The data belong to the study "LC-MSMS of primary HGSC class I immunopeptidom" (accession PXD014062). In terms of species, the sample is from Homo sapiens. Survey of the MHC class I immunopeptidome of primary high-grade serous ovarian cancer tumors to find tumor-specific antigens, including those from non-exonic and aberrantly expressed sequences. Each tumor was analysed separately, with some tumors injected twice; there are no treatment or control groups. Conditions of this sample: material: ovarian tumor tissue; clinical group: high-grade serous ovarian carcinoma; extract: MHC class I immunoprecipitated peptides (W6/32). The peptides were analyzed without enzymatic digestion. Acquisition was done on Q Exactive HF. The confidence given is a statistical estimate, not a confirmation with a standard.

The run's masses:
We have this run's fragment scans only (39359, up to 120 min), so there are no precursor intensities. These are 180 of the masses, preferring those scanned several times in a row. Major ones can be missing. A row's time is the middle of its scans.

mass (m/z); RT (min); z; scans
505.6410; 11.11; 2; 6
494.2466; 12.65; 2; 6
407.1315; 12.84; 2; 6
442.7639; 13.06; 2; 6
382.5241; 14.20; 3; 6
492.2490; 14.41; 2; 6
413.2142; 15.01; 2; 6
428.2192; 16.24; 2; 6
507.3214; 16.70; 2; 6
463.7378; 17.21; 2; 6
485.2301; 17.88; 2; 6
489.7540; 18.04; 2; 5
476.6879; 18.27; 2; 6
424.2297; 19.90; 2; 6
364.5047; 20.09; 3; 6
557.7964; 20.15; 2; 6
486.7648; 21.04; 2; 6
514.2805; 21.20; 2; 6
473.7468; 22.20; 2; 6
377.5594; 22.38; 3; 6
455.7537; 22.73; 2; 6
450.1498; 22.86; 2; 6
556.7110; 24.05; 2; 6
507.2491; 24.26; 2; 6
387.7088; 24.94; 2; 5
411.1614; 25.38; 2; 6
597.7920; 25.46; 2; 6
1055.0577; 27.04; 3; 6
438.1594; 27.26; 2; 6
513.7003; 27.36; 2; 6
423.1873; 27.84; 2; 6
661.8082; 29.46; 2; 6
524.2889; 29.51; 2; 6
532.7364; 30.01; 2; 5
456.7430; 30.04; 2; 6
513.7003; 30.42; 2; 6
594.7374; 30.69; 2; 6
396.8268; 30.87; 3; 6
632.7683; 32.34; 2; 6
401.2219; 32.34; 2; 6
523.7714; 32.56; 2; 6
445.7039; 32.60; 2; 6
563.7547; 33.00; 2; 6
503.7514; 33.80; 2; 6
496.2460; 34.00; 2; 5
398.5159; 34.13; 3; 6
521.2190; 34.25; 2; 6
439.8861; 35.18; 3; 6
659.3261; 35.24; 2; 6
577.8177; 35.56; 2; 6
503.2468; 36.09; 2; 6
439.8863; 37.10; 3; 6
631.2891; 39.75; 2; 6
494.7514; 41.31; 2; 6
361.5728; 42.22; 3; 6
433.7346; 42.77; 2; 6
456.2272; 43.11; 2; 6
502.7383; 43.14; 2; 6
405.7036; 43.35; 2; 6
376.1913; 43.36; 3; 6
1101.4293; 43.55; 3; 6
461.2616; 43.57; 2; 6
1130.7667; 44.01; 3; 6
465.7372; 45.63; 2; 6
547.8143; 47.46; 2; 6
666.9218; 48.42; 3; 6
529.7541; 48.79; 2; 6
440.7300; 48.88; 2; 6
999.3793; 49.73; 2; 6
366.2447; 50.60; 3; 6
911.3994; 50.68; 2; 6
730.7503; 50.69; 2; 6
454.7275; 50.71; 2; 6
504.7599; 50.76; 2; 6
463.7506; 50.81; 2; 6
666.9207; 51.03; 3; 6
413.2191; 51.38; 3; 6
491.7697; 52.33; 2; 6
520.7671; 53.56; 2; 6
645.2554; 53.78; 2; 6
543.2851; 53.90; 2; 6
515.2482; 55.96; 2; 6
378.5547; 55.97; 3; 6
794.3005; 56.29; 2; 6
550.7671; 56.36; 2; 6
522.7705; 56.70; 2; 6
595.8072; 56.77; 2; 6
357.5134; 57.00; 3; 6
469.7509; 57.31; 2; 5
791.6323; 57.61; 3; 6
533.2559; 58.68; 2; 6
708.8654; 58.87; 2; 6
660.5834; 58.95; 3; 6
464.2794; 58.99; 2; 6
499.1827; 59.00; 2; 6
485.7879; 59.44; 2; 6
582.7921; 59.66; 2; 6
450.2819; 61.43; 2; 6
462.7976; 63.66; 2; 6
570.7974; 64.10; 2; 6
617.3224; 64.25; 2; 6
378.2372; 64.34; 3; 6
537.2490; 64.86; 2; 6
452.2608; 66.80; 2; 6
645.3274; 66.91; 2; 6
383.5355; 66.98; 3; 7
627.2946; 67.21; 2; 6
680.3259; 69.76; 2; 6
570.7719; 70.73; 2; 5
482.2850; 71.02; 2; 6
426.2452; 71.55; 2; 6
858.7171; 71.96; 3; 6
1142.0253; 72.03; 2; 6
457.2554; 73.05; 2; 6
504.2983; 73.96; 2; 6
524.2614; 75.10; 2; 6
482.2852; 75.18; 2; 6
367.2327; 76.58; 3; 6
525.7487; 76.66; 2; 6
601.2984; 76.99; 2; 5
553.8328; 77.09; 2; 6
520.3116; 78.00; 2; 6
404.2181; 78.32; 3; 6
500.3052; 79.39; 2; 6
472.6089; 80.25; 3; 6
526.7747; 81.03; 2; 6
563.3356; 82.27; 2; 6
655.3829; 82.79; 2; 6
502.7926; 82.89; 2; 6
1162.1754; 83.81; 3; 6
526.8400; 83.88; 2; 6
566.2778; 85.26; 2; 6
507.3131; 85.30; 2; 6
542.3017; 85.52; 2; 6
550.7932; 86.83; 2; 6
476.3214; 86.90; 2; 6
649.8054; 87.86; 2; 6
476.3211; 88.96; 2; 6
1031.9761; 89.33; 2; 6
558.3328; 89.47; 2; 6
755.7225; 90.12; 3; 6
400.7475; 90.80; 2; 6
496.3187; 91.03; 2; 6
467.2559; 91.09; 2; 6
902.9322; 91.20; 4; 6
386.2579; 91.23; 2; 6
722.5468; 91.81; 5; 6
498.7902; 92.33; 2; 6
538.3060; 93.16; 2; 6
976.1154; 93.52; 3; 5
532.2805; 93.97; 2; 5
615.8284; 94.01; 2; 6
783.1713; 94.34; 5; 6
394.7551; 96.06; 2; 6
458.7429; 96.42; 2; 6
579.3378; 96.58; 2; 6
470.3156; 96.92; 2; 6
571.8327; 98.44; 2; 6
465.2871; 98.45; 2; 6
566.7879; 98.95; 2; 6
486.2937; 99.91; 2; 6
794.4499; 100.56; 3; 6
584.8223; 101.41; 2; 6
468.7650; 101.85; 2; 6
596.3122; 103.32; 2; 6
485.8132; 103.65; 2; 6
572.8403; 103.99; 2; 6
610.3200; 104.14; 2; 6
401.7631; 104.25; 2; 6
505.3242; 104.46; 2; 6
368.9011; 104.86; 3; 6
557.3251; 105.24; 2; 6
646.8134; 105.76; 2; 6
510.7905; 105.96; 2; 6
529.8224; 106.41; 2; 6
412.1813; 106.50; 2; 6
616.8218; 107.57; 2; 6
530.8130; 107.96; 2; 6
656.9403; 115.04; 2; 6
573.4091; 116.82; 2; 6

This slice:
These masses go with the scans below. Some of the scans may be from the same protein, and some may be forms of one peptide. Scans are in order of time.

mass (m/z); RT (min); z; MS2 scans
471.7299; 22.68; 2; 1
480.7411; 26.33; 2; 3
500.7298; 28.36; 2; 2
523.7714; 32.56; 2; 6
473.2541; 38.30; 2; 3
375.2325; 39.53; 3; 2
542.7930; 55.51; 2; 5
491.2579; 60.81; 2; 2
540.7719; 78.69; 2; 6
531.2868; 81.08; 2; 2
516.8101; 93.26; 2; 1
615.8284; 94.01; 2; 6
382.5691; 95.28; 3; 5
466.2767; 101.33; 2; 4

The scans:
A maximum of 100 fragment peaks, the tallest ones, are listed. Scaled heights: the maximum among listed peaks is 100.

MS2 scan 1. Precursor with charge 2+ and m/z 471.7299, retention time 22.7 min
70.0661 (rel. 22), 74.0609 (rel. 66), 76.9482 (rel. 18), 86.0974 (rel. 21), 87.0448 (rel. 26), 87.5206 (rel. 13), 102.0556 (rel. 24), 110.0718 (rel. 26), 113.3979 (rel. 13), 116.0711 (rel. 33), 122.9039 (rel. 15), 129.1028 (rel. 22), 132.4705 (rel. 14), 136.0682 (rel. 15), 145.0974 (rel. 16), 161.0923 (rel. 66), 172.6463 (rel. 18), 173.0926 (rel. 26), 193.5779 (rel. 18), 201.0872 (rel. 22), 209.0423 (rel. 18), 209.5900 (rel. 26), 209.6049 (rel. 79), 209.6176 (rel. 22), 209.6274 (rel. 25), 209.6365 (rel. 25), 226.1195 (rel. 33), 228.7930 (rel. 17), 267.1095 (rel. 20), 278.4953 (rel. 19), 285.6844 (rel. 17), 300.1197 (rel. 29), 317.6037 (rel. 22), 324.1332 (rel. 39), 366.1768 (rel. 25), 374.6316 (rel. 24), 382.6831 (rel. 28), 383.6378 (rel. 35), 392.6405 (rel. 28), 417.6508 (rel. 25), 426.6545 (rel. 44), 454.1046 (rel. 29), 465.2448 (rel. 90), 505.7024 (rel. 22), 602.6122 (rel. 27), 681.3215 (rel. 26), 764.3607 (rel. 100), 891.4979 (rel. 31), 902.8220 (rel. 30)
Assigned peaks:
y2 161.0923
b2 267.1095
b3 366.1768
b4 465.2448
b6 681.3215
b7-H2O 764.3607
b7-H2O 2+ 382.6831
Imm-T 74.0609
Imm-E 102.0556
Imm-H 110.0718
Rank 1: HEVVSETAA, 0.99
Protein: Protein MON2 homolog (MON2, Q7Z3U7)

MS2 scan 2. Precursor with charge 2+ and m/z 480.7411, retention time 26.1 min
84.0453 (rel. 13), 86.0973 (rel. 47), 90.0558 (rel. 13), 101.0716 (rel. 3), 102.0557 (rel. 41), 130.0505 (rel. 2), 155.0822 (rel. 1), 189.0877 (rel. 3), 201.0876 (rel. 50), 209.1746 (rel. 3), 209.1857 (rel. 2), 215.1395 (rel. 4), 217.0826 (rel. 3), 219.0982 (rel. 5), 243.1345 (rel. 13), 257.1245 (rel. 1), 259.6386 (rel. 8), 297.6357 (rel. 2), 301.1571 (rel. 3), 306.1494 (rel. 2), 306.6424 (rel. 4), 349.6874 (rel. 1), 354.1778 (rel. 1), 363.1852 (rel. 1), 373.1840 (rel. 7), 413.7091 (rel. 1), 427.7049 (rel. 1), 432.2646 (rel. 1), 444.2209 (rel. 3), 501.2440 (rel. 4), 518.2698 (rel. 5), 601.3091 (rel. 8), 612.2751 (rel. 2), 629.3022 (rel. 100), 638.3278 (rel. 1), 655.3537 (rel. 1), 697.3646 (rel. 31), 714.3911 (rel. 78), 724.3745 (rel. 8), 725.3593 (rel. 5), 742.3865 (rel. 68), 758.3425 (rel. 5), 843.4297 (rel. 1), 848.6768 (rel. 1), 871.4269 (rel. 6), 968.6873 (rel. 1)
Assigned peaks:
y1 90.0558
y2 219.0982
b2 217.0826
b3 373.1840
b4 444.2209
b5 501.2440
b6 629.3022
b7 742.3865
b8 871.4269
y2-H2O 201.0876
b6-NH3 612.2751
b6-H2O 2+ 306.1494
b6-NH3 2+ 306.6424
b7-H2O 724.3745
b7-NH3 725.3593
b7-NH3 2+ 363.1852
b8-NH3 2+ 427.7049
a2 189.0877
a6 601.3091
a7 714.3911
a8 843.4297
internal-LE-CO 215.1395
internal-LE 243.1345
internal-AGQ 257.1245
Imm-E-H2O 84.0453
Imm-L/I 86.0973
Imm-Q 101.0716
Imm-E 102.0557
Rank 1: SERAGQLEA, 0.99
Protein: Protein Hook homolog 2 (HOOK2, Q96ED9)

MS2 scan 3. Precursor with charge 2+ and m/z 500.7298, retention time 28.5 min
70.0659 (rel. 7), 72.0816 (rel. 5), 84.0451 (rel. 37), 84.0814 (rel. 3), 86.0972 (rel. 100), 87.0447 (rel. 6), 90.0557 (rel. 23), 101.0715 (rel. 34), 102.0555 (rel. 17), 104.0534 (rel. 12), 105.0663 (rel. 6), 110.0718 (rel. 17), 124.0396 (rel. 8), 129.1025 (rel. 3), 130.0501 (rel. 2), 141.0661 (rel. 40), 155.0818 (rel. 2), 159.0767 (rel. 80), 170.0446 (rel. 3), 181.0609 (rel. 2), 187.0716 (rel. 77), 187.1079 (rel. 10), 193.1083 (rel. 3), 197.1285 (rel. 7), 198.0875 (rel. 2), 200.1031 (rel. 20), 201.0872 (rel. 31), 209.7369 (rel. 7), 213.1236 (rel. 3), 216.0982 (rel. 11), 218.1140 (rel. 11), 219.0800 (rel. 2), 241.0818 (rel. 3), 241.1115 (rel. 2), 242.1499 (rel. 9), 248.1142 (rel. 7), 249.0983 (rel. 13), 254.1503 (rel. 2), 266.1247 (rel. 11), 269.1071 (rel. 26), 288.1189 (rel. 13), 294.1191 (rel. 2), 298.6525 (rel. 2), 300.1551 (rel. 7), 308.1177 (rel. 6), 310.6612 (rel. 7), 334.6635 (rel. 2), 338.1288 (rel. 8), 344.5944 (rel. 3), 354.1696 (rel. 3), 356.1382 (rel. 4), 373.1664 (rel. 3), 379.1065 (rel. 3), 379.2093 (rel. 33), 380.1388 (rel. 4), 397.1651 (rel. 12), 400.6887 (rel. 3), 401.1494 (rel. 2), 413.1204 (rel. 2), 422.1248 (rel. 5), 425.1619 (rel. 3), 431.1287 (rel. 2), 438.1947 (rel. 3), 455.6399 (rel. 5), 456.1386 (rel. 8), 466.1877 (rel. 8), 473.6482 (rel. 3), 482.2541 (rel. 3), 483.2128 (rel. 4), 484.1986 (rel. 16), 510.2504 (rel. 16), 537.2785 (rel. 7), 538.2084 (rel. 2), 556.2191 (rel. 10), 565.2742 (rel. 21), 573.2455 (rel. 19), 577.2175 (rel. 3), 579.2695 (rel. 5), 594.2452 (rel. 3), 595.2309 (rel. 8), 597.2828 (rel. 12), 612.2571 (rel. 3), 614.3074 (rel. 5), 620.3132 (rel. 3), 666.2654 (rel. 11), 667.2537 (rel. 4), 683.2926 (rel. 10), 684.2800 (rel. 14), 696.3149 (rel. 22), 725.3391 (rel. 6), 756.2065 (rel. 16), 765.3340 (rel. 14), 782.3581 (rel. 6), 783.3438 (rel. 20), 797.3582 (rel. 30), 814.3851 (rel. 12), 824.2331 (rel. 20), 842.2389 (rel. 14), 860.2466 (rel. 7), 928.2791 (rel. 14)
Assigned peaks:
y1 90.0557
y2 218.1140
y5 573.2455
y7 814.3851
b2 187.0716
b3 300.1551
b5 565.2742
b6 696.3149
b7 783.3438
y2-H2O 200.1031
y2-NH3 201.0872
y3-NH3 288.1189
y5-NH3 556.2191
y6-H2O 683.2926
y6-NH3 684.2800
y7-NH3 797.3582
b7-H2O 765.3340
a2 159.0767
a5 537.2785
internal-SQ-H2O 198.0875
internal-SQ 216.0982
internal-MS 219.0800
internal-HM-CO 241.1115
internal-IQ 242.1499
internal-QH 266.1247
internal-HM 269.1071
internal-HMS-H2O 338.1288
internal-HMS 356.1382
internal-IQH 379.2093
internal-QHM 397.1651
internal-QHMS 484.1986
internal-IQHM 510.2504
Imm-E-H2O 84.0451
Imm-L/I 86.0972
Imm-Q 101.0715
Imm-E 102.0555
Imm-M 104.0534
Imm-H 110.0718
Rank 1: GEIQHMSQA, 0.99
Protein: Cip1-interacting zinc finger protein (CIZ1, Q9ULV3)

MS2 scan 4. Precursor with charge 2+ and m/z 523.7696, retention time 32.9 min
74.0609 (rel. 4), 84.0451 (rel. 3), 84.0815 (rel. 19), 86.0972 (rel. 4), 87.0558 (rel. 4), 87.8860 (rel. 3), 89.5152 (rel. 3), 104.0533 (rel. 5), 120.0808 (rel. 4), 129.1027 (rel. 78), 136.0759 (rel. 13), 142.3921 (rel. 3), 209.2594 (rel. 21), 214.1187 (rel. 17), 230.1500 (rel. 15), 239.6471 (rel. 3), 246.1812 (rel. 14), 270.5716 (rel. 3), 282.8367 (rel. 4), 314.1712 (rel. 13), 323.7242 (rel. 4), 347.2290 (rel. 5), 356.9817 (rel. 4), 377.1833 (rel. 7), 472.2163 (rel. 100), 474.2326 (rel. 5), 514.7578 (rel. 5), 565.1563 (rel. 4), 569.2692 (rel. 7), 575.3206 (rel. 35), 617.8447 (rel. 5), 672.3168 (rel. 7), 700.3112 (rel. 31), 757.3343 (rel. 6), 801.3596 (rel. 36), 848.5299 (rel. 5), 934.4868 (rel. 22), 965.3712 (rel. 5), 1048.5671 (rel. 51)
Assigned peaks:
y2 246.1812
y3 347.2290
y5 575.3206
b4 472.2163
b5 569.2692
b6 700.3112
b7 801.3596
a6 672.3168
prec-H2O 2+ 514.7578
internal-TK 230.1500
Imm-T 74.0609
Imm-E-H2O 84.0451
Imm-K-NH3 84.0815
Imm-M 104.0533
Rank 1: READPMTKV, 0.99
Protein: Synaptobrevin homolog YKT6 (YKT6, O15498)

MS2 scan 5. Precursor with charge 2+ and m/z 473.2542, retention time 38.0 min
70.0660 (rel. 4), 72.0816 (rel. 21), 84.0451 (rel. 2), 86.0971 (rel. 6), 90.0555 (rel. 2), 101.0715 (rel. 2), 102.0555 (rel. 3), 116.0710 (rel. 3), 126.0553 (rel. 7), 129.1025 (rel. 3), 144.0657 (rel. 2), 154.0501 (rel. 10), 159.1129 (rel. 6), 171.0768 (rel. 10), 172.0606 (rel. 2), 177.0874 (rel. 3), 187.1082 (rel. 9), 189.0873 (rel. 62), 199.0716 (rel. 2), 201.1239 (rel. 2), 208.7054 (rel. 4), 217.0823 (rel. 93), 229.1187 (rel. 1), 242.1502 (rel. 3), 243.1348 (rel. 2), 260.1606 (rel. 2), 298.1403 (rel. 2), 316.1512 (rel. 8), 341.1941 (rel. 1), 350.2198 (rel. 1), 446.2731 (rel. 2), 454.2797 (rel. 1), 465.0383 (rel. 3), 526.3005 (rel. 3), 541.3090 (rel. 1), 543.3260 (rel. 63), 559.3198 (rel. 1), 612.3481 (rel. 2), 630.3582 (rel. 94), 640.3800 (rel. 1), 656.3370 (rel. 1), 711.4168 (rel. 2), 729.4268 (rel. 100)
Assigned peaks:
y1 90.0555
y2 177.0874
y4 446.2731
y5 543.3260
y6 630.3582
y7 729.4268
b2 217.0823
b3 316.1512
b6 656.3370
y5-NH3 526.3005
y6-H2O 612.3481
y7-H2O 711.4168
b2-H2O 199.0716
b3-H2O 298.1403
a2 189.0873
internal-VS-CO 159.1129
internal-VS 187.1082
internal-IS 201.1239
internal-EV 229.1187
internal-SPR 341.1941
internal-SPRI 454.2797
Imm-P 70.0660
Imm-V 72.0816
Imm-E-H2O 84.0451
Imm-L/I 86.0971
Imm-E 102.0555
Rank 1: SEVSPRISA, 0.99
Protein: TBC domain-containing protein kinase-like protein (TBCK, Q8TEA7)

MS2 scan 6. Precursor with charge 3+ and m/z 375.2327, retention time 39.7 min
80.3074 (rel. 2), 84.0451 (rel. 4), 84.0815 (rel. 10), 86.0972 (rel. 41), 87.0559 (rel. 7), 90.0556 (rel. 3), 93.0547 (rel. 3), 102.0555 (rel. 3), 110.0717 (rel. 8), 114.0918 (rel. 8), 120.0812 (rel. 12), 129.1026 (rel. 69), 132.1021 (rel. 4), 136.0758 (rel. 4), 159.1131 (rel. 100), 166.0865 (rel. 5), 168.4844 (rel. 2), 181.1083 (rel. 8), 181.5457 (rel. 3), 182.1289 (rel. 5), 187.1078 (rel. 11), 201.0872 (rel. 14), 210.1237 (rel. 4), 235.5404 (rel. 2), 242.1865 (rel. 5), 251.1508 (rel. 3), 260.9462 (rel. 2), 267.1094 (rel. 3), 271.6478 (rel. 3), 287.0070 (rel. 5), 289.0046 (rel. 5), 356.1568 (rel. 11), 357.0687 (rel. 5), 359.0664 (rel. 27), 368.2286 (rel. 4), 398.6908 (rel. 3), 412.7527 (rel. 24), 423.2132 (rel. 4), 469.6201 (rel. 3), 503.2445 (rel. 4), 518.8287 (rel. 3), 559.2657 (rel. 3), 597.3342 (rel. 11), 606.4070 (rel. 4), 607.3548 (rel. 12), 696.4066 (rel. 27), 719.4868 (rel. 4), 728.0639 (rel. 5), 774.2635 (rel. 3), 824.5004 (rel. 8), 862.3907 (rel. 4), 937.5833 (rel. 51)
Assigned peaks:
y1 90.0556
y3 356.1568
y5 597.3342
y6 696.4066
y7 824.5004
y7 2+ 412.7527
y8 937.5833
y9 2+ 518.8287
b2 187.1078
y2-H2O 201.0872
a2 159.1131
internal-IK 242.1865
internal-IH 251.1508
internal-HE 267.1094
Imm-E-H2O 84.0451
Imm-K-NH3 84.0815
Imm-L/I 86.0972
Imm-E 102.0555
Imm-H 110.0717
Rank 1: SVIKVKIHEA, 0.99
Protein: Splicing factor 3A subunit 1 (SF3A1, Q15459)

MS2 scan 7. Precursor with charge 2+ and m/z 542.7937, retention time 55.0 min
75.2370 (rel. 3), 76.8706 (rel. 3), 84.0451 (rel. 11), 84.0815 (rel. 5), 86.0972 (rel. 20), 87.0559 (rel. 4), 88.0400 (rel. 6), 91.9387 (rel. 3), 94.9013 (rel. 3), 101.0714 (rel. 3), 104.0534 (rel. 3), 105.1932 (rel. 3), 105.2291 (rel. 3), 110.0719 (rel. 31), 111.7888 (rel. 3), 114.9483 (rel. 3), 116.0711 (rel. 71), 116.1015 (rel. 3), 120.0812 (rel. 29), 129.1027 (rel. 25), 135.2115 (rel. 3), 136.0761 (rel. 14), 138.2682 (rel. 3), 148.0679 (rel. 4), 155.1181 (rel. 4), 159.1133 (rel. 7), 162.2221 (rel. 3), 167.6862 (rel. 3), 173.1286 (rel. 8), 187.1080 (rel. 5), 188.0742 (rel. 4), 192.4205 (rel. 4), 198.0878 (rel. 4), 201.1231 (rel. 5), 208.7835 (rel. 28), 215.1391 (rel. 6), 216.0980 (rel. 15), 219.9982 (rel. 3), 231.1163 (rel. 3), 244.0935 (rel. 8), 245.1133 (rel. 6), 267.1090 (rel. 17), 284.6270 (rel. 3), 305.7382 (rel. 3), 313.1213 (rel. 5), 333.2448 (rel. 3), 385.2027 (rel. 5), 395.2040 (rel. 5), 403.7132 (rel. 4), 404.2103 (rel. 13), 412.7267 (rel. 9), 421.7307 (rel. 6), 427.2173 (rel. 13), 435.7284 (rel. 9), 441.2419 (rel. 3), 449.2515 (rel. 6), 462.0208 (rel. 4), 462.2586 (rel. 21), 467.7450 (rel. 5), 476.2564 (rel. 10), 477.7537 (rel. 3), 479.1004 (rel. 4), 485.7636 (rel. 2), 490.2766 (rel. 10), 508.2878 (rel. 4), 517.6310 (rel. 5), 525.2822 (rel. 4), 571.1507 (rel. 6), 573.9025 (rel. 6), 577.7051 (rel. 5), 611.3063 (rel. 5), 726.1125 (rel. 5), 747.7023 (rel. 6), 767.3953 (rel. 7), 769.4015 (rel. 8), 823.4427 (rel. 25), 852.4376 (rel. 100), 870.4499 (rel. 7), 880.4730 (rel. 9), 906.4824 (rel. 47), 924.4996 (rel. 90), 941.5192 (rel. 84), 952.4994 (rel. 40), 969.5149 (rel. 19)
Assigned peaks:
y1 116.0711
y2 215.1391
b2 267.1090
b3 395.2040
b4 508.2878
b6 769.4015
b6 2+ 385.2027
b7 870.4499
b7 2+ 435.7284
b8 969.5149
b4-H2O 490.2766
b7-H2O 852.4376
b7-NH3 2+ 427.2173
b8-NH3 952.4994
b8-H2O 2+ 476.2564
a8 941.5192
Imm-E-H2O 84.0451
Imm-K-NH3 84.0815
Imm-L/I 86.0972
Imm-N 87.0559
Imm-H 110.0719
Imm-F 120.0812
Rank 1: HEKIFNTVP, 0.99
Protein: Rho GTPase-activating protein 26 (ARHGAP26, Q9UNA1)

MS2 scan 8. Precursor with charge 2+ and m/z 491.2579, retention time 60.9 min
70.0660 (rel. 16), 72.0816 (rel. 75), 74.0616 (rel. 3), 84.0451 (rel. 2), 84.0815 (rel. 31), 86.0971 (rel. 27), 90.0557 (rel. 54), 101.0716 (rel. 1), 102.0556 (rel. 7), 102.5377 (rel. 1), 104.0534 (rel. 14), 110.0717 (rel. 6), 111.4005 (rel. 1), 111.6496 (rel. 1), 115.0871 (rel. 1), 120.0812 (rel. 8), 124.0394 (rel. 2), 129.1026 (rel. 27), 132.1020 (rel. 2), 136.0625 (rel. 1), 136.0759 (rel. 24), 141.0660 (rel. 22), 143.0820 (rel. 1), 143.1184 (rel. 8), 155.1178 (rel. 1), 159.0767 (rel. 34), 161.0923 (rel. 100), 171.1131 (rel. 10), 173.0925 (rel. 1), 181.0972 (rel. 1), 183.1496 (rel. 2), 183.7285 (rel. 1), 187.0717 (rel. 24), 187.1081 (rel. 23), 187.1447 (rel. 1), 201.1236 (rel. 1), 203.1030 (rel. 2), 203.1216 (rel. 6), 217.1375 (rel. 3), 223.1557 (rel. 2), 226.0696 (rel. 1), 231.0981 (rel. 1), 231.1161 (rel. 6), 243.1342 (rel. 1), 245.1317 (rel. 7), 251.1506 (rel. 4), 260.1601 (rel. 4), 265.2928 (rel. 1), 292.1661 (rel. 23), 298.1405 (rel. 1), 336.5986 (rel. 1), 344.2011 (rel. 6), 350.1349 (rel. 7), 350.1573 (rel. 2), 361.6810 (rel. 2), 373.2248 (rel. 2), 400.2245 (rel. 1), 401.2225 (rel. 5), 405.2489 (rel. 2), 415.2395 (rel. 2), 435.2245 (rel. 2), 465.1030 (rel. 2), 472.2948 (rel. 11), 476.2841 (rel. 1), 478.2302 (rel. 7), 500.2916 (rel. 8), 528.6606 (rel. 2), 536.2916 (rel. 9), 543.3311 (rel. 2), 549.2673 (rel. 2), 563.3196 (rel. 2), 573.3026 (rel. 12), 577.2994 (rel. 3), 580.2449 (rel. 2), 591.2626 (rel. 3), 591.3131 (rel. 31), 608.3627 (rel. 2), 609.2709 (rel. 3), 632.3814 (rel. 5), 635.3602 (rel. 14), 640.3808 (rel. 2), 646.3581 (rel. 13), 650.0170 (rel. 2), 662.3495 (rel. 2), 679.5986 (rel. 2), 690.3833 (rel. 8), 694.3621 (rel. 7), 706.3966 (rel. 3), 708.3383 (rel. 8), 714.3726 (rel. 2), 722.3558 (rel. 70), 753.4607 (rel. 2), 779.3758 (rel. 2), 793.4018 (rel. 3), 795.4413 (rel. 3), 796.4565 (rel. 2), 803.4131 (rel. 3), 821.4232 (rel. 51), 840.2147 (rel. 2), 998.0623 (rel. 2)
Assigned peaks:
y1 90.0557
y2 161.0923
y3 260.1601
y6 632.3814
y7 795.4413
b2 187.0717
b3 350.1349
b4 478.2302
b5 591.3131
b6 722.3558
b6 2+ 361.6810
b7 821.4232
y2-H2O 143.0820
b5-H2O 573.3026
b7-H2O 803.4131
a2 159.0767
a5 563.3196
a6 694.3621
internal-VA-CO 143.1184
internal-VA 171.1131
internal-MV-CO 203.1216
internal-IM-CO 217.1375
internal-MV 231.1161
internal-IM 245.1317
internal-YK 292.1661
internal-IMV 344.2011
internal-KIM 373.2248
internal-YKI 405.2489
internal-IMVA 415.2395
internal-KIMV 472.2948
internal-YKIM 536.2916
Imm-V 72.0816
Imm-E-H2O 84.0451
Imm-K-NH3 84.0815
Imm-L/I 86.0971
Imm-E 102.0556
Imm-M 104.0534
Imm-Y 136.0759
Rank 1: GEYKIMVAA, 0.99
Protein: BOS complex subunit TMEM147 (TMEM147, Q9BVK8)

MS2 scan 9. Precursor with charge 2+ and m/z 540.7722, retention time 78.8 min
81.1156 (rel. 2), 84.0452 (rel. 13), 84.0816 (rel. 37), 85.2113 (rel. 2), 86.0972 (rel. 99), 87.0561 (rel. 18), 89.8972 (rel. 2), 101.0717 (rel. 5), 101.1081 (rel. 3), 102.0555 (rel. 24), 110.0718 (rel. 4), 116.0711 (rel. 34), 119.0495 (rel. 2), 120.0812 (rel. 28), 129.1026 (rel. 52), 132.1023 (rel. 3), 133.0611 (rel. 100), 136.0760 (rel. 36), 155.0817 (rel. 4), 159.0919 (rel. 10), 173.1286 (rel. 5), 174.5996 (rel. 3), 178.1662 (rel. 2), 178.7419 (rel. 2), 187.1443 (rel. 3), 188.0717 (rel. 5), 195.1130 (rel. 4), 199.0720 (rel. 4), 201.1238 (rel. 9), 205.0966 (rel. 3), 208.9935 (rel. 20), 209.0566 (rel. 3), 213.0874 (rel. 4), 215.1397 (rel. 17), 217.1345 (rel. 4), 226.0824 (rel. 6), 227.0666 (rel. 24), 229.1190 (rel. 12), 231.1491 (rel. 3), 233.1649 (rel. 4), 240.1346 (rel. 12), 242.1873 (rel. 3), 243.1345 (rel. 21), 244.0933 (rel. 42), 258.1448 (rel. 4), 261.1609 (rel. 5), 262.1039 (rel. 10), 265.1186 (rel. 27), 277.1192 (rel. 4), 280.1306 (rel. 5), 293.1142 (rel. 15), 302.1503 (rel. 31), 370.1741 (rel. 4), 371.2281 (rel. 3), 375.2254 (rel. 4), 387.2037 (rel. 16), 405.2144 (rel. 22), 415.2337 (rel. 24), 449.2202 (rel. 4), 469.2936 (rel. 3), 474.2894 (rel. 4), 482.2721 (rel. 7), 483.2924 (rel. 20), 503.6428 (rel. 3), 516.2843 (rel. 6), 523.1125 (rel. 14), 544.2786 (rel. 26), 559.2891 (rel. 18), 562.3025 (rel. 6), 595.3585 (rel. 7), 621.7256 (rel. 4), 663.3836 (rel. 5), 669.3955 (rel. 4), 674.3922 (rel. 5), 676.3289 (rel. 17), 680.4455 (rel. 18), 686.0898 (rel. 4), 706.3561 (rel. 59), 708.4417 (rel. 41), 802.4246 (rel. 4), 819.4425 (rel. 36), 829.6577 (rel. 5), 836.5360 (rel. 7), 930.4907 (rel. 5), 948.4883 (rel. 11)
Assigned peaks:
y1 133.0611
y2 262.1039
y6 676.3289
b2 258.1448
b3 405.2144
b5 559.2891
b6 706.3561
b7 819.4425
b8 948.4883
y2-H2O 244.0933
b2-H2O 240.1346
b3-H2O 387.2037
a1 101.1081
internal-FPG 302.1503
internal-PGFL 415.2337
internal-FPGF 449.2202
internal-PGFLE 544.2786
Imm-E-H2O 84.0452
Imm-K-NH3 84.0816
Imm-L/I 86.0972
Imm-N 87.0561
Imm-E 102.0555
Imm-F 120.0812
Rank 1: KEFPGFLEN, 0.99
Protein: Protein S100-A10 (S100A10, P60903)

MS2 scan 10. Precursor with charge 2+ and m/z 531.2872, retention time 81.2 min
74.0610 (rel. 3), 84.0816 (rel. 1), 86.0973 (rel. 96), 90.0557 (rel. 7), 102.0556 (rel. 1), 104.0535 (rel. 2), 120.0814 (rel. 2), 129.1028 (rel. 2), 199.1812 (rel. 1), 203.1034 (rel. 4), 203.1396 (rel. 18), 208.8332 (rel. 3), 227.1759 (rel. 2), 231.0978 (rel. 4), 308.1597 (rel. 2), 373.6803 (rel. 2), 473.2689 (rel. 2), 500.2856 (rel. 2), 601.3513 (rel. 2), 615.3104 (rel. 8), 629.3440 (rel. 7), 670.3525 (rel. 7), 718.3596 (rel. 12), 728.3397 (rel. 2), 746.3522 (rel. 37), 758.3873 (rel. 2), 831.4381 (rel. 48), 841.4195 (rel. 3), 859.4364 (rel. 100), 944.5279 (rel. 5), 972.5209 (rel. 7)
Assigned peaks:
y1 90.0557
y2 203.1396
b2 231.0978
b4 500.2856
b5 615.3104
b5 2+ 308.1597
b6 746.3522
b6 2+ 373.6803
b7 859.4364
b8 972.5209
b6-H2O 728.3397
b7-H2O 841.4195
a1 74.0610
a2 203.1034
a6 718.3596
a7 831.4381
a8 944.5279
internal-LL-CO 199.1812
internal-LL 227.1759
Imm-L/I 86.0973
Imm-E 102.0556
Imm-M 104.0535
Rank 1: TEIRDMLLA, 0.99
Protein: Putative ribosomal protein uL10-like (RPLP0P6, Q8NHW5) (or a close relative)

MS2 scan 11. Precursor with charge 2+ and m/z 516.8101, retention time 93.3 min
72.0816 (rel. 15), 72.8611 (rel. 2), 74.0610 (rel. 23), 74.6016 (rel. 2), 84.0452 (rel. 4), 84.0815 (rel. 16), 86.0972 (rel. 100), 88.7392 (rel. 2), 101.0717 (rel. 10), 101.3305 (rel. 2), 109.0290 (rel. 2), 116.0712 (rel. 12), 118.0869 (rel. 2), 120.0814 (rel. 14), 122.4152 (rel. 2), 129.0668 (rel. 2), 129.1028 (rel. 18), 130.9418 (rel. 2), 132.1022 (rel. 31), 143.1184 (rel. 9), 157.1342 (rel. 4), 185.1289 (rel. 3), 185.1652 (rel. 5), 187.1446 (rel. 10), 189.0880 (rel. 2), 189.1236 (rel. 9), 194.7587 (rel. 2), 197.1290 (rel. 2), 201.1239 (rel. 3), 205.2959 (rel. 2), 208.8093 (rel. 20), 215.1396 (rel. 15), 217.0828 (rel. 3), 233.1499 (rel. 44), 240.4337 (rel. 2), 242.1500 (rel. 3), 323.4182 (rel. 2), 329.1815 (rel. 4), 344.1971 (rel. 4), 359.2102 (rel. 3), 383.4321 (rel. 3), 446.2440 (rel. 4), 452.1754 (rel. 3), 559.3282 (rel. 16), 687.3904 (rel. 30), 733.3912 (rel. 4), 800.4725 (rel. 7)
Assigned peaks:
y1 132.1022
y2 233.1499
b3 359.2102
b4 446.2440
b5 559.3282
b6 687.3904
b6 2+ 344.1971
b7 800.4725
y2-H2O 215.1396
internal-SI 201.1239
internal-IQ 242.1500
internal-SIQ 329.1815
Imm-V 72.0816
Imm-T 74.0610
Imm-Q-NH3 84.0452
Imm-K-NH3 84.0815
Imm-L/I 86.0972
Imm-Q 101.0717
Rank 1: KMVSIQITL, 0.99
Protein: AP-3 complex subunit beta-1 (AP3B1, O00203)

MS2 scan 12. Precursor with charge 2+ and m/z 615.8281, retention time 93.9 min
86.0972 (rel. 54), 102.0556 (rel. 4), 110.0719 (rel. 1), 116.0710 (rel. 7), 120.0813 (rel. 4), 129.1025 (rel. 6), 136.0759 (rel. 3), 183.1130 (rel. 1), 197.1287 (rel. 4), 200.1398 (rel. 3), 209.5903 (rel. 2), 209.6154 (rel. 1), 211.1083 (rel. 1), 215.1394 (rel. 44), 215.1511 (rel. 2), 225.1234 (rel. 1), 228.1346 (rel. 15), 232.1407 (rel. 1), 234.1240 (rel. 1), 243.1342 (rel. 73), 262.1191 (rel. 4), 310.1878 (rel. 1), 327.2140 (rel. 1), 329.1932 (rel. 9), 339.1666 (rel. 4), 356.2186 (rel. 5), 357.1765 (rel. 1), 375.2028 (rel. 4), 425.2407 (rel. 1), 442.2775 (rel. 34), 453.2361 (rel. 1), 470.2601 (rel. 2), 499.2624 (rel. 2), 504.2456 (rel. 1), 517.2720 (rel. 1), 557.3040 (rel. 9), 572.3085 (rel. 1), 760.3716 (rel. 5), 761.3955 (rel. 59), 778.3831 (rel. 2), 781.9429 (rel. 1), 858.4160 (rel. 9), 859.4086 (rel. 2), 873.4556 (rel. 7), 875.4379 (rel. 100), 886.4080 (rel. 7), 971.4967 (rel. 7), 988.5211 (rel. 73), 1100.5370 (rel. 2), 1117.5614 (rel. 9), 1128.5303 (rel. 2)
Assigned peaks:
y1 116.0710
y3 329.1932
y4 442.2775
y5 557.3040
y7 761.3955
y8 875.4379
y9 988.5211
y10 1117.5614
b2 243.1342
b3 356.2186
b4 470.2601
y8-NH3 858.4160
y9-NH3 971.4967
y10-NH3 1100.5370
b2-H2O 225.1234
b4-NH3 453.2361
a2 215.1394
internal-IN-CO 200.1398
internal-IN 228.1346
internal-NF-CO 234.1240
internal-NF 262.1191
internal-LGR 327.2140
internal-EIN-H2O 339.1666
internal-EIN 357.1765
internal-INF 375.2028
internal-EINF 504.2456
Imm-L/I 86.0972
Imm-E 102.0556
Imm-F 120.0813
Rank 1: LEINFGDLGRP, 0.99
Protein: SERPINE1 mRNA-binding protein 1 (SERBP1, Q8NC51)

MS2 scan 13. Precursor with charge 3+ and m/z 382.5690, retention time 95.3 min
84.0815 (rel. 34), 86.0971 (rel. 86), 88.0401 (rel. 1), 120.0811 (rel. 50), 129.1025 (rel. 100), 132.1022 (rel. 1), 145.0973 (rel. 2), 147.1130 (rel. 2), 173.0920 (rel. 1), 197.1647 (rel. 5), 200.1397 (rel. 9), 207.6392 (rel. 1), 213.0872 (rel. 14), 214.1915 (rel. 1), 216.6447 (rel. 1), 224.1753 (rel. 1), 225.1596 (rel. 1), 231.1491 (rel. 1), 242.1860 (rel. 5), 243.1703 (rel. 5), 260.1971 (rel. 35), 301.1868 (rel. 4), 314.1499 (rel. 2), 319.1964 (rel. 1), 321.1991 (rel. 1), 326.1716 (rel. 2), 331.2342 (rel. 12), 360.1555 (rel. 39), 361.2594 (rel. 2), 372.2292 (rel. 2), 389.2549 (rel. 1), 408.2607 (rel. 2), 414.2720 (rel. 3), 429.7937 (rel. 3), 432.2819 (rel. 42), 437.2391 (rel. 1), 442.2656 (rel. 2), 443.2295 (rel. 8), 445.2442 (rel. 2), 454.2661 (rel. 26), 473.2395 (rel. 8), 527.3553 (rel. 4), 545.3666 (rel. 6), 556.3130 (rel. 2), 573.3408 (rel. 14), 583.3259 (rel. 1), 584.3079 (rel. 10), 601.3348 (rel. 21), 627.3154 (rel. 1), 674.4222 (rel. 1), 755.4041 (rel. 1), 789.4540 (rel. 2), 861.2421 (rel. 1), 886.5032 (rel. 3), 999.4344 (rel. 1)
Assigned peaks:
y1 132.1022
y2 260.1971
y3 331.2342
y4 432.2819
y4 2+ 216.6447
y5 545.3666
b2 242.1860
b4 454.2661
b5 601.3348
b8 886.5032
y2-NH3 243.1703
y4-H2O 414.2720
y4-H2O 2+ 207.6392
y5-H2O 527.3553
y6-H2O 674.4222
y7-H2O 789.4540
b2-H2O 224.1753
b2-NH3 225.1596
b4-NH3 437.2391
b5-H2O 583.3259
b5-NH3 584.3079
a2 214.1915
a5 573.3408
internal-TA-CO 145.0973
internal-TA 173.0920
internal-AK 200.1397
internal-PD 213.0872
internal-TAK 301.1868
internal-LPD 326.1716
internal-PDF 360.1555
internal-LPDF 473.2395
Imm-K-NH3 84.0815
Imm-L/I 86.0971
Imm-D 88.0401
Imm-F 120.0811
Rank 1: KLPDFLTAKL, 0.99
Protein: Apoptosis inhibitor 5 (API5, Q9BZZ5)

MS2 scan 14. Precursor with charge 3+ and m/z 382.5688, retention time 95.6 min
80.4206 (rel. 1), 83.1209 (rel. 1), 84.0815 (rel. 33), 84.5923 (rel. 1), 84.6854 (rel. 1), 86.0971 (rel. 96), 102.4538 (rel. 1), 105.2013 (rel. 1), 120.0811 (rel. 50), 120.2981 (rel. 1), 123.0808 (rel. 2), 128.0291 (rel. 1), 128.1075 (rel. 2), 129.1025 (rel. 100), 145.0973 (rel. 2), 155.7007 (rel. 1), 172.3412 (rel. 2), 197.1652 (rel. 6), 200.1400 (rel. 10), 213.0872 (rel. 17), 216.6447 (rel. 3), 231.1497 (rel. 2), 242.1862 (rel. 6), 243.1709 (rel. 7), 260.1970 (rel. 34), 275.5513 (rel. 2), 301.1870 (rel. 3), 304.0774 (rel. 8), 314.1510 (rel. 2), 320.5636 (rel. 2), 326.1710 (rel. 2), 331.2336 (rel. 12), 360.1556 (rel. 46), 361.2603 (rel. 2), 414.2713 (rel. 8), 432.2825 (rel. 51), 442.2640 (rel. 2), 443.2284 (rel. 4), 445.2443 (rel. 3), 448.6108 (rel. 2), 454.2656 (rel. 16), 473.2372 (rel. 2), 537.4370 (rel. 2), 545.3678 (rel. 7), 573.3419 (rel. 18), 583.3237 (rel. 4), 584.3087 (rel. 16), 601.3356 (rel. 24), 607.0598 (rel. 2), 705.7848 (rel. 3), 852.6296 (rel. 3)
The same precursor as scan 13 and at about the same time. Shared peaks include that scan's b2, b4, b5, y2, y3, y4, y4 2+ and y5.
Assigned peaks:
y2 260.1970
y3 331.2336
y4 432.2825
y4 2+ 216.6447
y5 545.3678
b2 242.1862
b4 454.2656
b5 601.3356
y2-NH3 243.1709
y4-H2O 414.2713
b5-H2O 583.3237
b5-NH3 584.3087
a5 573.3419
internal-AK 200.1400
internal-PD 213.0872
internal-TAK 301.1870
internal-LPD 326.1710
internal-PDF 360.1556
internal-LPDF 473.2372
Imm-K-NH3 84.0815
Imm-L/I 86.0971
Imm-F 120.0811
Rank 1: KLPDFLTAKL, 0.99
Protein: Apoptosis inhibitor 5 (API5, Q9BZZ5)

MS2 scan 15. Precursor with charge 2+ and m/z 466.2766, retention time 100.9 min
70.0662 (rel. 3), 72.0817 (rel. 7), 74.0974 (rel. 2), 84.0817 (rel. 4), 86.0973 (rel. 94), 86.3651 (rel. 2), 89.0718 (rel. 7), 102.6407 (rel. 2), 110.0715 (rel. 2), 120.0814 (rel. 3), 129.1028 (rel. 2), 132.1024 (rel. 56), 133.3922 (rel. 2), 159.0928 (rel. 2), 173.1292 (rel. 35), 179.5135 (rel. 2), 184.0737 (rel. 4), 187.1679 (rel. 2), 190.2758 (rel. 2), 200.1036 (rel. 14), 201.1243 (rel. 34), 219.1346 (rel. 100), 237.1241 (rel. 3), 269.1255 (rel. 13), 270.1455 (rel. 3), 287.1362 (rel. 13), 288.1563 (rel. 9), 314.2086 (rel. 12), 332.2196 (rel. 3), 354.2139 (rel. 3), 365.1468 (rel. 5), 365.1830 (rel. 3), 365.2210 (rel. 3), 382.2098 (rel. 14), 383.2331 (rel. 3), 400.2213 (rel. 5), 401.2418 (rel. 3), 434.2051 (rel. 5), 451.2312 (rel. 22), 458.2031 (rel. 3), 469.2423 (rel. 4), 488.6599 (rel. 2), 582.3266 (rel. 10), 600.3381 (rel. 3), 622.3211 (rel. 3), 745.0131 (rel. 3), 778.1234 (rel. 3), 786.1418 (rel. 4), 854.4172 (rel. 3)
Assigned peaks:
y1 132.1024
y2 219.1346
y3 332.2196
b2 200.1036
b3 287.1362
b4 400.2213
b6 600.3381
y2-H2O 201.1243
y3-H2O 314.2086
y4-H2O 401.2418
b3-H2O 269.1255
b4-H2O 382.2098
b6-H2O 582.3266
internal-SIS-H2O 270.1455
internal-SIS 288.1563
Imm-L/I 86.0973
Rank 1: AQSLISISL, 0.95
Protein: Immediate early response gene 5-like protein (IER5L, Q5T953)

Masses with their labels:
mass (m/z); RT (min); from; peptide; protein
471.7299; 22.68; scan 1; HEVVSETAA; MON2
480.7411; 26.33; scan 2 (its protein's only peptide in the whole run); SERAGQLEA; HOOK2 (rests on one peptide)
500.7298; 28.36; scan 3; GEIQHMSQA; CIZ1
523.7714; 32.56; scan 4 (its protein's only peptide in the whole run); READPMTKV; YKT6 (rests on one peptide)
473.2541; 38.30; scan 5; SEVSPRISA; TBCK
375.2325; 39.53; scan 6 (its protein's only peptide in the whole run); SVIKVKIHEA; SF3A1 (rests on one peptide)
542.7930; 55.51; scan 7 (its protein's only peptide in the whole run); HEKIFNTVP; ARHGAP26 (rests on one peptide)
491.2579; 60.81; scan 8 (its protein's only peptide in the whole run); GEYKIMVAA; TMEM147 (rests on one peptide)
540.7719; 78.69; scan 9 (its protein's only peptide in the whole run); KEFPGFLEN; S100A10 (rests on one peptide)
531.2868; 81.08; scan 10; TEIRDMLLA; RPLP0P6 (or a close relative)
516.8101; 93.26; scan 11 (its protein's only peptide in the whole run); KMVSIQITL; AP3B1 (rests on one peptide)
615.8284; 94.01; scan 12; LEINFGDLGRP; SERBP1
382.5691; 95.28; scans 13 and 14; KLPDFLTAKL; API5
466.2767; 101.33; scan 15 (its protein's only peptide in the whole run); AQSLISISL; IER5L (rests on one peptide)